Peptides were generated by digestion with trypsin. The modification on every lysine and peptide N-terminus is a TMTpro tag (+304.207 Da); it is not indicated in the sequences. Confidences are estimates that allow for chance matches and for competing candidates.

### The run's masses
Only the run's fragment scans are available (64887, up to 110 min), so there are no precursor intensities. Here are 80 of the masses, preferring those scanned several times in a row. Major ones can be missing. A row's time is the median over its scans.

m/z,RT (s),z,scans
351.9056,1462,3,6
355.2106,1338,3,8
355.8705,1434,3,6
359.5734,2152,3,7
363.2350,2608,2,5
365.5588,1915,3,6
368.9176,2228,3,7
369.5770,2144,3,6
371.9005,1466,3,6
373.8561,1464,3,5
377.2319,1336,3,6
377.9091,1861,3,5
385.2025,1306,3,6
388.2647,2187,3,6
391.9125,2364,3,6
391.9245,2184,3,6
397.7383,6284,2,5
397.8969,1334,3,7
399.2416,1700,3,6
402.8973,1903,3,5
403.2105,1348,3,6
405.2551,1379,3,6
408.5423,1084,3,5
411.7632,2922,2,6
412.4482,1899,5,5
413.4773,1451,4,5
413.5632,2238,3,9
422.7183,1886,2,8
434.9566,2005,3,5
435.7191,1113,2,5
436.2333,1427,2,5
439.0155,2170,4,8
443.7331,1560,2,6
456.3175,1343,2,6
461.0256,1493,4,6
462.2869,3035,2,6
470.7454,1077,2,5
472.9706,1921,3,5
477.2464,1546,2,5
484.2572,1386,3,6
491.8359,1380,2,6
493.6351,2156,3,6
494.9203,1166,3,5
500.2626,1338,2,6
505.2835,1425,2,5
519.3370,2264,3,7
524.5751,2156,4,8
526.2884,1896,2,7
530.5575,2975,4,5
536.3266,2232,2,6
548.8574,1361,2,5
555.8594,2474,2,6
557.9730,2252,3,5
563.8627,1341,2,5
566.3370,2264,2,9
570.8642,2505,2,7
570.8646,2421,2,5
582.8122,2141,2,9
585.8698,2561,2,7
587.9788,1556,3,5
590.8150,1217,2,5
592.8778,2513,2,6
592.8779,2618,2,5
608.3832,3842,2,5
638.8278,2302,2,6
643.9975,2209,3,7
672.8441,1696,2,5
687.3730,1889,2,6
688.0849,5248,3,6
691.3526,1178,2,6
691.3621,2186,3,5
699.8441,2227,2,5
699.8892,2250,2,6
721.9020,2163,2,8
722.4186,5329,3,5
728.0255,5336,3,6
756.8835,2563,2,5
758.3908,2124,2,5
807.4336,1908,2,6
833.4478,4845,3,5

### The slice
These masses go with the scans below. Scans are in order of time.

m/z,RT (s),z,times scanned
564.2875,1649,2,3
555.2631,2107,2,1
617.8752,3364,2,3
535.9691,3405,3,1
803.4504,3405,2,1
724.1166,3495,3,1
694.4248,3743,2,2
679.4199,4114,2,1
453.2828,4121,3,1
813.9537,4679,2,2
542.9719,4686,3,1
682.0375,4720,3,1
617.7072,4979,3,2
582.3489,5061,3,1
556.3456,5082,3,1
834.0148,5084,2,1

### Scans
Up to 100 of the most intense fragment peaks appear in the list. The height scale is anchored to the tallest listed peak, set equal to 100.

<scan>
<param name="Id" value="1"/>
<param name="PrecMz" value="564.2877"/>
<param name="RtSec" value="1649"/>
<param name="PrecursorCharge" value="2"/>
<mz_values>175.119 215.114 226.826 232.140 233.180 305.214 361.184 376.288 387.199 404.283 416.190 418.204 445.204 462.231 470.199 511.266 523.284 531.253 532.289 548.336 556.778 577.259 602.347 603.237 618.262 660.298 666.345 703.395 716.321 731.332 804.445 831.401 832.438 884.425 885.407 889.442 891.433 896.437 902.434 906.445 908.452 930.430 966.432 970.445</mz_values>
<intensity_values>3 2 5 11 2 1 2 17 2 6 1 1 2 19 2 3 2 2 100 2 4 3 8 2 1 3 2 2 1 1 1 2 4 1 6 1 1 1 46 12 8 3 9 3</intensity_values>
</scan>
Fragment assignments: 175.12: y1 +R; 232.14: y2 +G; 361.18: y3 +E; 462.23: y4 +T; 577.26: y5 +D; 404.28: b1 +V; 666.35: b3 +M(+15.99)D; 896.44: b5 +TE; 215.11: y2-NH3; 445.20: y4-NH3; 660.30: y6-CH4SO; 602.35: b3-CH4SO; 703.40: b4-CH4SO; 832.44: b5-CH4SO; 376.29: a1; 532.29: p-CH4SO++; 305.21: intact tag
Sequences that fit:
1. VM(+15.99)DTEGR [firm, 99%]

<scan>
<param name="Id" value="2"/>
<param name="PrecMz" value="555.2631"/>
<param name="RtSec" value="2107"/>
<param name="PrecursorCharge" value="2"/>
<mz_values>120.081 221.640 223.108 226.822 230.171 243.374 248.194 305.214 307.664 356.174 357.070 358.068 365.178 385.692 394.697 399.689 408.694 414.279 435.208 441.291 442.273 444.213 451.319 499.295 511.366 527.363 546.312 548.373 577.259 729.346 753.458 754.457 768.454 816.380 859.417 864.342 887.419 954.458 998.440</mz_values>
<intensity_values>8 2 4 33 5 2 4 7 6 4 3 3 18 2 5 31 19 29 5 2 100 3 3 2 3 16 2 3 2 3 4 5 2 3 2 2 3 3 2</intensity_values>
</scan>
Fragment assignments: 223.11: y2 +FG; 442.27: b1 +H; 499.30: b2 +G; 729.35: b4 +DD; 365.18: b4++; 816.38: b5 +S; 408.69: b5++; 887.42: b6 +A; 444.21: b6++; 356.17: b4-H2O++; 399.69: b5-H2O++; 435.21: b6-H2O++; 414.28: a1; 859.42: a6; 120.08: immonium F; 305.21: intact tag
Sequences that fit:
1. HGDDSAFG [good, 95%]

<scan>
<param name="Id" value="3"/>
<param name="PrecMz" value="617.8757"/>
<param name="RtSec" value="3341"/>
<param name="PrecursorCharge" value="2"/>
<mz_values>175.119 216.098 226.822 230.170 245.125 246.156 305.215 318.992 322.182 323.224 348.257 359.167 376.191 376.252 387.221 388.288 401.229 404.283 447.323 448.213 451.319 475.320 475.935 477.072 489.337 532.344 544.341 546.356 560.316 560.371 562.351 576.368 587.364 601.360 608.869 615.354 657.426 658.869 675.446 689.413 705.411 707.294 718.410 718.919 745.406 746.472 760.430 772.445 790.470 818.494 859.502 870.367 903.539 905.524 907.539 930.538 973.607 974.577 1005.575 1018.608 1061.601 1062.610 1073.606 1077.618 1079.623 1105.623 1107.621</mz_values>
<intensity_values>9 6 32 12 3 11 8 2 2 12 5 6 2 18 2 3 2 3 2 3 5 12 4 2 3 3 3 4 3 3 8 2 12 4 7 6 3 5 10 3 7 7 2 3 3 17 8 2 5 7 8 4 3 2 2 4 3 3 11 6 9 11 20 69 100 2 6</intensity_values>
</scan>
Fragment assignments: 175.12: y1 +R; 376.19: y3 +NS; 560.32: y5 +AI; 760.43: y7 +SL; 859.50: y8 +V; 376.25: b1 +A; 475.32: b2 +V; 562.35: b3 +S; 746.47: b5 +LA; 973.61: b7 +IN; 245.13: y2-NH3; 359.17: y3-NH3; 544.34: b3-H2O; 657.43: b4-H2O; 348.26: a1; 447.32: a2; 608.87: p-H2O++; 305.22: intact tag
Sequences that fit:
1. AVSLAINSR [firm, 99%]

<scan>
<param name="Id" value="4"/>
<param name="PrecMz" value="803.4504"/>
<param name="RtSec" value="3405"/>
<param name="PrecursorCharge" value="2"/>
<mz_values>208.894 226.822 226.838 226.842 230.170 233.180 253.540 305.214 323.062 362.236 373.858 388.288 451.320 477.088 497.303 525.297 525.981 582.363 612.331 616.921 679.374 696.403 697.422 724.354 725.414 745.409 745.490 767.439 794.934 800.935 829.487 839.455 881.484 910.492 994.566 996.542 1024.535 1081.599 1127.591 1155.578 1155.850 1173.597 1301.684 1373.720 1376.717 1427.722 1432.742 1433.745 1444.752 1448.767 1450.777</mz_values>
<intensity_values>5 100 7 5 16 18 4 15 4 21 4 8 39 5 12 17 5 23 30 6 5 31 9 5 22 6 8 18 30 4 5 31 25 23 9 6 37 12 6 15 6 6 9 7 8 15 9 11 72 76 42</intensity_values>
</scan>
Fragment assignments: 451.32: y1 +K; 582.36: y2 +M; 696.40: y3 +N; 767.44: y4 +A; 881.48: y5 +N; 994.57: y6 +L; 1081.60: y7 +S; 362.24: b1 +G; 525.30: b2 +Y; 612.33: b3 +S; 725.41: b4 +L; 839.46: b5 +N; 910.49: b6 +A; 1024.54: b7 +N; 1155.58: b8 +M; 679.37: y3-NH3; 497.30: a2; 697.42: a4; 996.54: a7; 794.93: p-NH3++; 305.21: intact tag
Sequences that fit:
1. GYSLNANMK [firm, 99%]

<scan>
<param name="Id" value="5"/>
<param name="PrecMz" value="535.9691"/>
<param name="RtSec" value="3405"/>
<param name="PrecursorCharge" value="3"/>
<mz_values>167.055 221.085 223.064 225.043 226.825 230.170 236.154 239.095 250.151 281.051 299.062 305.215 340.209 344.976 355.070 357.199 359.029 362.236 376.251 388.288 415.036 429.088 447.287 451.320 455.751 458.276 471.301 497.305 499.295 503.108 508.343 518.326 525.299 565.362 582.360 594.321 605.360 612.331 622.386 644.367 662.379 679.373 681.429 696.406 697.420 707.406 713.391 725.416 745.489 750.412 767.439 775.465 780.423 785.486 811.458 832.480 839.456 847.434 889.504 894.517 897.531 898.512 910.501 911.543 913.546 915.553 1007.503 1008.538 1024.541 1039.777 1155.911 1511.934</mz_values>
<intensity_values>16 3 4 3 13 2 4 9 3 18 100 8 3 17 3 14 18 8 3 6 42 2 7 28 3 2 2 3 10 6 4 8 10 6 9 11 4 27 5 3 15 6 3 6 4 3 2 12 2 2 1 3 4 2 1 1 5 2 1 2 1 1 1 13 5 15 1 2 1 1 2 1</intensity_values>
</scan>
The same neutral mass as scan 4, in a different charge state and at about the same time. Shared peaks include that scan's b4, b5, b6, b7, y1, y2, y3 and y4.
Fragment assignments: 451.32: y1 +K; 582.36: y2 +M; 696.41: y3 +N; 767.44: y4 +A; 362.24: b1 +G; 525.30: b2 +Y; 612.33: b3 +S; 725.42: b4 +L; 839.46: b5 +N; 910.50: b6 +A; 1024.54: b7 +N; 679.37: y3-NH3; 750.41: y4-NH3; 594.32: b3-H2O; 707.41: b4-H2O; 1007.50: b7-NH3; 497.31: a2; 697.42: a4; 811.46: a5; 305.22: intact tag
Sequences that fit:
1. GYSLNANMK [firm, 99%]

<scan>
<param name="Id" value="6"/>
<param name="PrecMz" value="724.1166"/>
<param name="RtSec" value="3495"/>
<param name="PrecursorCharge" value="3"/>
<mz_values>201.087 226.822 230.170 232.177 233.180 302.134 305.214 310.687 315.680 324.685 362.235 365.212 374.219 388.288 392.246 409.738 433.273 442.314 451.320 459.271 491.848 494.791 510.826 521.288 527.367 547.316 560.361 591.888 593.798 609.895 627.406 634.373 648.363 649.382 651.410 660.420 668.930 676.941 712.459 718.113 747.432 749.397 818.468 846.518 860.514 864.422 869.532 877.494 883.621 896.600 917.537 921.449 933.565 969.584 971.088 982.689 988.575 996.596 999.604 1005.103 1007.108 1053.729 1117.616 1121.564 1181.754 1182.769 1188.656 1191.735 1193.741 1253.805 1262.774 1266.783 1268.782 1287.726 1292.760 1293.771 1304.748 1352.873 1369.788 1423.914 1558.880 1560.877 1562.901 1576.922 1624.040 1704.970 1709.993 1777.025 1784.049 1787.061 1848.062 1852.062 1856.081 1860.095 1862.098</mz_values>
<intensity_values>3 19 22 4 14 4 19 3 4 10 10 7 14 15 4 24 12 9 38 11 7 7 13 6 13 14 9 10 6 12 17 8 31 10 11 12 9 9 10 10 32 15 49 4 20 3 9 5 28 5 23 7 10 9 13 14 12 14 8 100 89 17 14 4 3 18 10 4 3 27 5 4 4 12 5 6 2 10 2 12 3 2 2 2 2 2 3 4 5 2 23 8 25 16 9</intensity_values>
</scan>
Fragment assignments: 451.32: y1 +K; 883.62: y2 +K; 442.31: y2++; 982.69: y3 +V; 491.85: y3++; 1053.73: y4 +A; 527.37: y4++; 1182.77: y5 +E; 591.89: y5++; 1253.81: y6 +A; 627.41: y6++; 1352.87: y7 +V; 676.94: y7++; 1423.91: y8 +A; 712.46: y8++; 1624.04: y10 +TV; 869.53: y11++ +N; 362.24: b1 +G; 433.27: b2 +A; 547.32: b3 +N; 648.36: b4 +T; 747.43: b5 +V; 818.47: b6 +A; 917.54: b7 +V; 988.58: b8 +A; 1117.62: b9 +E; 1188.66: b10 +A; 1287.73: b11 +V; 860.51: b12++ +K; 718.11: p-H2O+++; 201.09: internal AE; 305.21: intact tag
Sequences that fit:
1. GANTVAVAEAVKK [firm, 99%]

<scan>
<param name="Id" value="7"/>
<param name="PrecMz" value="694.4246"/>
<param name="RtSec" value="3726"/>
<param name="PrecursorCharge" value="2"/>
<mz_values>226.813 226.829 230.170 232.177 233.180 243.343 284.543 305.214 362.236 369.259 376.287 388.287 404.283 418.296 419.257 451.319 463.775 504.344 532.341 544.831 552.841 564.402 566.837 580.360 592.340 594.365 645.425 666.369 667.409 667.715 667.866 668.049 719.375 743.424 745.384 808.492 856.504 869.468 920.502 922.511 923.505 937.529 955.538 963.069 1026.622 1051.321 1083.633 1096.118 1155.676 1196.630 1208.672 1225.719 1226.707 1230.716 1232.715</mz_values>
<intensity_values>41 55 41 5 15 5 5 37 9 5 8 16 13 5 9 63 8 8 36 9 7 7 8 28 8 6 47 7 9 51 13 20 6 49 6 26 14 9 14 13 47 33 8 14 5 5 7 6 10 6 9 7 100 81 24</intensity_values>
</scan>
Fragment assignments: 451.32: y1 +K; 580.36: y2 +E; 743.42: y3 +Y; 856.50: y4 +L; 1026.62: y6 +GL; 362.24: b1 +G; 419.26: b2 +G; 532.34: b3 +L; 645.43: b4 +L; 808.49: b5 +Y; 937.53: b6 +E; 504.34: a3; 305.21: intact tag
Sequences that fit:
1. GGLLYEK [firm, 99%]

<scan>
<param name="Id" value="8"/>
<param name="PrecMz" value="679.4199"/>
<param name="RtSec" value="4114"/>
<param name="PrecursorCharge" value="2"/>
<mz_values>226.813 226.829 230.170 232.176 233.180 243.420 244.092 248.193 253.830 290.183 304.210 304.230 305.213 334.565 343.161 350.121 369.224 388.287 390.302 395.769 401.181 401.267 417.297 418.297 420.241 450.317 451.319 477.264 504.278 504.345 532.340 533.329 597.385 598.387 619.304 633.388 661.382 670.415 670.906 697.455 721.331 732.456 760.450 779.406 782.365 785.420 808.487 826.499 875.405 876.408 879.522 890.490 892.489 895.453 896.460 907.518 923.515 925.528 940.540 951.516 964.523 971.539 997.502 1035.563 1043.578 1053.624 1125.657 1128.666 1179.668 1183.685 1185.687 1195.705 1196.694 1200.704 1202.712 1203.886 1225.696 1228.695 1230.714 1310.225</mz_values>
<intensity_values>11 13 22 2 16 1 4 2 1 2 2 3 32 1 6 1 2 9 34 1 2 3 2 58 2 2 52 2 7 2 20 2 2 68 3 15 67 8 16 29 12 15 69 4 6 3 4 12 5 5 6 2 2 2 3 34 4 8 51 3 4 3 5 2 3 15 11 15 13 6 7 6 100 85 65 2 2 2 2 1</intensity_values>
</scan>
Fragment assignments: 451.32: y1 +K; 598.39: y2 +F; 697.46: y3 +V; 826.50: y4 +E; 532.34: b3 +GAV; 661.38: b4 +E; 760.45: b5 +V; 907.52: b6 +F; 808.49: y4-H2O; 504.35: a3; 633.39: a4; 732.46: a5; 879.52: a6; 670.42: p-H2O++; 670.91: p-NH3++; 305.21: intact tag
Sequences that fit:
1. GAVEVFK [fair, 70%]
2. something unlisted [speculative, 30%]
Likely co-fragmented peptide: DGEDPGYTLYDLSER, charge 3, m/z 678.66; its peaks: 477.26: b2; 504.28: y4; 619.30: y5; 721.33: b4; 782.37: y6; 875.41: b6; 895.45: y7

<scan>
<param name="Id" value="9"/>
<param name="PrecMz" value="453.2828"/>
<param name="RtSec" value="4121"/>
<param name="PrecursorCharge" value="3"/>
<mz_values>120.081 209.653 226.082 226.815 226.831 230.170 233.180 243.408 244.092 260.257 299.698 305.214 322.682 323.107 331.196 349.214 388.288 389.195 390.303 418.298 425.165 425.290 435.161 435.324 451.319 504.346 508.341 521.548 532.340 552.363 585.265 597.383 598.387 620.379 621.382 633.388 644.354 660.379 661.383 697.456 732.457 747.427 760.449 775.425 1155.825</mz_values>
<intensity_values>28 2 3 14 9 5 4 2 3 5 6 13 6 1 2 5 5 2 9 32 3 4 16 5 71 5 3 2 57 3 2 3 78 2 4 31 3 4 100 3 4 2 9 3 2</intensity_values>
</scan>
Fragment assignments: 451.32: y1 +K; 598.39: y2 +F; 299.70: y2++; 697.46: y3 +V; 532.34: b3 +GAV; 661.38: b4 +E; 760.45: b5 +V; 504.35: a3; 633.39: a4; 732.46: a5; 120.08: immonium F; 305.21: intact tag
Sequences that fit:
1. GAVEVFK [good, 90%]

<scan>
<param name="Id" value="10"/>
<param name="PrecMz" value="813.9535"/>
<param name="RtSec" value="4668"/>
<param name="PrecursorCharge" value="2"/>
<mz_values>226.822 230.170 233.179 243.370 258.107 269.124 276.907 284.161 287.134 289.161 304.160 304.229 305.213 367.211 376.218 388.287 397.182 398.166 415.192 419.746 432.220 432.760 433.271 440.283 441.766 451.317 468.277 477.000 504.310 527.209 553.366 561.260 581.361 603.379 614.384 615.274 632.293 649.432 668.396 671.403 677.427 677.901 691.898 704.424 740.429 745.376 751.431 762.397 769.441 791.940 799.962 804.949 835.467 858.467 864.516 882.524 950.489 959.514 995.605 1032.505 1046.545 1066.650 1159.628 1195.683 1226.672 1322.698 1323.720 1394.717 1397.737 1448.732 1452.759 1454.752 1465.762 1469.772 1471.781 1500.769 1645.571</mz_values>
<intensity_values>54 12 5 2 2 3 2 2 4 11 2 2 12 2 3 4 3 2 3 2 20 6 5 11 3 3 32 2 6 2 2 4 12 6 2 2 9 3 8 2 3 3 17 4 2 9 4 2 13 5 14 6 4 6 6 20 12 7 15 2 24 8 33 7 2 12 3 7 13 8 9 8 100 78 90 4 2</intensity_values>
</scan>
Fragment assignments: 304.16: y2 +ER; 432.22: y3 +Q; 561.26: y4 +E; 632.29: y5 +A; 745.38: y6 +L; 858.47: y7 +L; 959.51: y8 +T; 1046.55: y9 +S; 1159.63: y10 +L; 468.28: b1 +Y; 581.36: b2 +L; 668.40: b3 +S; 769.44: b4 +T; 882.52: b5 +L; 995.61: b6 +L; 1066.65: b7 +A; 1195.68: b8 +E; 287.13: y2-NH3; 415.19: y3-NH3; 615.27: y5-NH3; 751.43: b4-H2O; 864.52: b5-H2O; 440.28: a1; 553.37: a2; 804.95: p-H2O++; 305.21: intact tag
Sequences that fit:
1. YLSTLLAEQER [firm, 99%]

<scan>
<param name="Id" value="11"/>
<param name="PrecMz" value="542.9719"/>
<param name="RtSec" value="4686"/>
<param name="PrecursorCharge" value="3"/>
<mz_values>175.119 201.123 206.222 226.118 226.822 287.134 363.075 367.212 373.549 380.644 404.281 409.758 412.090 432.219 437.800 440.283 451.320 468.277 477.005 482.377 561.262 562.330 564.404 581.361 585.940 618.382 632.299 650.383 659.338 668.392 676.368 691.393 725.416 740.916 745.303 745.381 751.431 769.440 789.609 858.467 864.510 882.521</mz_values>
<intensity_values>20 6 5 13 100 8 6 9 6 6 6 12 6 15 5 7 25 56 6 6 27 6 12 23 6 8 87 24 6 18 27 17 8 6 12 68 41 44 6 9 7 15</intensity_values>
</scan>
The same neutral mass as scan 10, in a different charge state and at about the same time. Recurring here: scan 10's b3, b4, b5, y3, y4, y5, y6 and y7.
Fragment assignments: 175.12: y1 +R; 432.22: y3 +QE; 561.26: y4 +E; 632.30: y5 +A; 745.38: y6 +L; 858.47: y7 +L; 468.28: b1 +Y; 581.36: b2 +L; 668.39: b3 +S; 769.44: b4 +T; 882.52: b5 +L; 287.13: y2-NH3; 650.38: b3-H2O; 751.43: b4-H2O; 864.51: b5-H2O; 440.28: a1; 201.12: internal LS
Sequences that fit:
1. YLSTLLAEQER [firm, 99%]

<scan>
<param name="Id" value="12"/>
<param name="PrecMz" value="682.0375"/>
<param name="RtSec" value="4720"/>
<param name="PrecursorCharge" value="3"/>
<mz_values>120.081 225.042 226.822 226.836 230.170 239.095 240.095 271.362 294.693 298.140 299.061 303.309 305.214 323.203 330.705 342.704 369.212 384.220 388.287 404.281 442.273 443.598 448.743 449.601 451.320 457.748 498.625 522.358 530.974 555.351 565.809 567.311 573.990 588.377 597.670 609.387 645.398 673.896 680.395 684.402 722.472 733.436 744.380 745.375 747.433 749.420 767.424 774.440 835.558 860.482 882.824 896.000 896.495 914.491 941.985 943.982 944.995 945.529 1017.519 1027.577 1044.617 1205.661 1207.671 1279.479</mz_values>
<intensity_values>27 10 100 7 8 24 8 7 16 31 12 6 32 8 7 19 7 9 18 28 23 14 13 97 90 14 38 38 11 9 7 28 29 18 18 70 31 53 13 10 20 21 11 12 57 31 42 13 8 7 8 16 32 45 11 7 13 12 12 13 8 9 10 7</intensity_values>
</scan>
Fragment assignments: 451.32: y1 +K; 588.38: y2 +H; 294.69: y2++; 645.40: y3 +G; 323.20: y3++; 774.44: y4 +E; 1017.52: y6 +NE; 565.81: y7++ +I; 567.31: b2 +FD; 680.40: b3 +L; 767.42: b4 +S; 914.49: b5 +F; 1027.58: b6 +I; 749.42: b4-H2O; 120.08: immonium F; 305.21: intact tag
Sequences that fit:
1. FDLSFINEEGHK [firm, 99%]
Likely co-fragmented peptide: HLETEKFPEAVLLSAK, charge 4, m/z 681.91; its peaks: 522.36: y2; 609.39: y3; 684.40: b3; 722.47: y4; 835.56: y5

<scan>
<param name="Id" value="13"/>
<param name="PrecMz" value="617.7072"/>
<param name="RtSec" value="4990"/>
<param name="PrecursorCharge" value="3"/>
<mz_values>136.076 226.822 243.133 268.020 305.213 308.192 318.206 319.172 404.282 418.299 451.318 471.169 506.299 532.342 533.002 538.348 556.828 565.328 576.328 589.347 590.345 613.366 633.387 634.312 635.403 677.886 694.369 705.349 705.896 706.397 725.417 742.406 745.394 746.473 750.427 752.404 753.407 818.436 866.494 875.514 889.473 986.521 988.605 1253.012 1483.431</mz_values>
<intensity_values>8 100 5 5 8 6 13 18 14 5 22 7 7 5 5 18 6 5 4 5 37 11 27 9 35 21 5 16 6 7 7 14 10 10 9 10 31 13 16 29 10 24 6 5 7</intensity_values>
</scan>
Fragment assignments: 451.32: y1 +K; 538.35: y2 +S; 635.40: y3 +P; 318.21: y3++; 750.43: y4 +D; 633.39: b3 +QTV; 746.47: b4 +L; 875.51: b5 +E; 988.61: b6 +I; 305.21: intact tag
Sequences that fit:
1. QTVLEIIDPSK [firm, 98%]
Likely co-fragmented peptide: VADYIPALATVDGSR, charge 3, m/z 618.01; its peaks: 319.17: y3; 590.35: b3; 634.31: y6; 705.35: y7; 753.41: b4; 818.44: y8; 866.49: b5; 889.47: y9; 986.52: y10

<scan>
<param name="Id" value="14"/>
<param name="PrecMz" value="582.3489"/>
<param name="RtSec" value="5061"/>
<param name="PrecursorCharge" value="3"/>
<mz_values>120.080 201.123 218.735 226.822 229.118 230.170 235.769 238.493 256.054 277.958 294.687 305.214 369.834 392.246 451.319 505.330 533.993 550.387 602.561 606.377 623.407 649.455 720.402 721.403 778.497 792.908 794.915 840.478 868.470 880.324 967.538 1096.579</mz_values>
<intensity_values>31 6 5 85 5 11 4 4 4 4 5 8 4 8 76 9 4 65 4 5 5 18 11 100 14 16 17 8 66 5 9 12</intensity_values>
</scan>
Fragment assignments: 451.32: y1 +K; 550.39: y2 +V; 649.46: y3 +V; 778.50: y4 +E; 392.25: b1 +S; 505.33: b2 +I; 606.38: b3 +T; 721.40: b4 +D; 868.47: b5 +F; 967.54: b6 +V; 1096.58: b7 +E; 840.48: a5; 201.12: internal VE-CO; 229.12: internal VE; 120.08: immonium F; 305.21: intact tag
Sequences that fit:
1. SITDFVEVVK [firm, 99%]

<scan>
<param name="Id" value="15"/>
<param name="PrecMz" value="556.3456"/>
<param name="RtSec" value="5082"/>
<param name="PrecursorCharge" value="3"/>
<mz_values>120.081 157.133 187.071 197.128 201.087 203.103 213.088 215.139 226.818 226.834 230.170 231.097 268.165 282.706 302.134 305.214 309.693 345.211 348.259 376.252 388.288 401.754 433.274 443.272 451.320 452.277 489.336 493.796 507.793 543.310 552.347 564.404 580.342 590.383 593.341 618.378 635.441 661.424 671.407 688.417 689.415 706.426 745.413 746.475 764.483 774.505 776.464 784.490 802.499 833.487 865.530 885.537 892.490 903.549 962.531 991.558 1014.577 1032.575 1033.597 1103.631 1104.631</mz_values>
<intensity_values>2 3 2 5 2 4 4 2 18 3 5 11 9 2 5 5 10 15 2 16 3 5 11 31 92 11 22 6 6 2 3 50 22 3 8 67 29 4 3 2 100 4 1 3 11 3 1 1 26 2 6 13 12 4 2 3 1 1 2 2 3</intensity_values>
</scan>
Fragment assignments: 451.32: y1 +K; 564.40: y2 +I; 282.71: y2++; 635.44: y3 +A; 764.48: y4 +E; 865.53: y5 +T; 433.27: y5++; 376.25: b1 +A; 489.34: b2 +I; 618.38: b3 +E; 689.42: b4 +A; 802.50: b5 +L; 903.55: b6 +T; 1103.63: b8 +EA; 746.48: y4-H2O; 671.41: b4-H2O; 784.49: b5-H2O; 885.54: b6-H2O; 1014.58: b7-H2O; 348.26: a1; 590.38: a3; 661.42: a4; 774.51: a5; 197.13: internal LT-H2O; 201.09: internal EA; 203.10: internal TE-CO; 213.09: internal TE-H2O; 215.14: internal LT; 231.10: internal TE; 302.13: internal TEA; 305.21: intact tag; 1104.63: b8 M+1
Sequences that fit:
1. AIEALTEAIK [firm, 99%]
Likely co-fragmented peptide: QFPVGEIYALAR, charge 3, m/z 556.65; its peaks: 580.34: b2; 593.34: y5; 706.43: y6; 776.46: b4; 833.49: b5; 892.49: y8; 962.53: b6; 991.56: y9

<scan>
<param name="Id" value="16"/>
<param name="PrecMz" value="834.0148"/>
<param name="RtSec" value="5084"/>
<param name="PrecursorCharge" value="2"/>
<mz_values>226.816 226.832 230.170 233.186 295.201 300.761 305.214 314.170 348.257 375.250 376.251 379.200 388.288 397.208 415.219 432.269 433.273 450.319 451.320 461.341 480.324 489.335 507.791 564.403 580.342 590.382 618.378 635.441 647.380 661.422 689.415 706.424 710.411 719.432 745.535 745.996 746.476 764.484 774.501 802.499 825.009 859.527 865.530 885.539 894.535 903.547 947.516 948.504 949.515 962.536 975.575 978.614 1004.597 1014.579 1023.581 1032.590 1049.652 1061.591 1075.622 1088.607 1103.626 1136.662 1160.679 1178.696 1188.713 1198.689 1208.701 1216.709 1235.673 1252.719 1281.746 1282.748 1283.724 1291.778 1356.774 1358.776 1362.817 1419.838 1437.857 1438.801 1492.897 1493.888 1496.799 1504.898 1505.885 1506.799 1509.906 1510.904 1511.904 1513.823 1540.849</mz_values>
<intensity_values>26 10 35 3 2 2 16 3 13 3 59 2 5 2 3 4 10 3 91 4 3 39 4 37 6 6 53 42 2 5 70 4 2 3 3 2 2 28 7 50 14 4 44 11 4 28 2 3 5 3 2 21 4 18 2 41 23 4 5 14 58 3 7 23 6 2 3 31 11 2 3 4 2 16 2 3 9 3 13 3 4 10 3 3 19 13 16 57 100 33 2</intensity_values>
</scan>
Same neutral mass as scan 15, in a different charge state and at about the same time. Shared peaks include that scan's b6, b8, y1, y2, y3, y4, y5 and y5++.
Fragment assignments: 451.32: y1 +K; 564.40: y2 +I; 635.44: y3 +A; 764.48: y4 +E; 865.53: y5 +T; 433.27: y5++; 978.61: y6 +L; 1049.65: y7 +A; 1178.70: y8 +E; 1291.78: y9 +I; 376.25: b1 +A; 489.34: b2 +I; 618.38: b3 +E; 689.42: b4 +A; 802.50: b5 +L; 903.55: b6 +T; 1032.59: b7 +E; 1103.63: b8 +A; 1216.71: b9 +I; 746.48: y4-H2O; 1160.68: y8-H2O; 885.54: b6-H2O; 1014.58: b7-H2O; 1198.69: b9-H2O; 348.26: a1; 461.34: a2; 590.38: a3; 661.42: a4; 774.50: a5; 1004.60: a7; 1188.71: a9; 825.01: p-H2O++; 314.17: internal IEA; 415.22: internal EALT; 305.21: intact tag
Sequences that fit:
1. AIEALTEAIK [firm, 99%]

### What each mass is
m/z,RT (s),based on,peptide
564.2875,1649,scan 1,VM(+15.99)DTEGR
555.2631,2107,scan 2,HGDDSAFG
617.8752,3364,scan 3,AVSLAINSR
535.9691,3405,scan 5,GYSLNANMK
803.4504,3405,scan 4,GYSLNANMK
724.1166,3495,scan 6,GANTVAVAEAVKK
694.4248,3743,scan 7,GGLLYEK
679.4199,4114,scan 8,GAVEVFK (uncertain)
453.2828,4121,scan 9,GAVEVFK
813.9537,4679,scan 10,YLSTLLAEQER
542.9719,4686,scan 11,YLSTLLAEQER
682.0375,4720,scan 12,FDLSFINEEGHK
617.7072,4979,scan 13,QTVLEIIDPSK
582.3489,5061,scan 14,SITDFVEVVK
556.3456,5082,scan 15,AIEALTEAIK
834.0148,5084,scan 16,AIEALTEAIK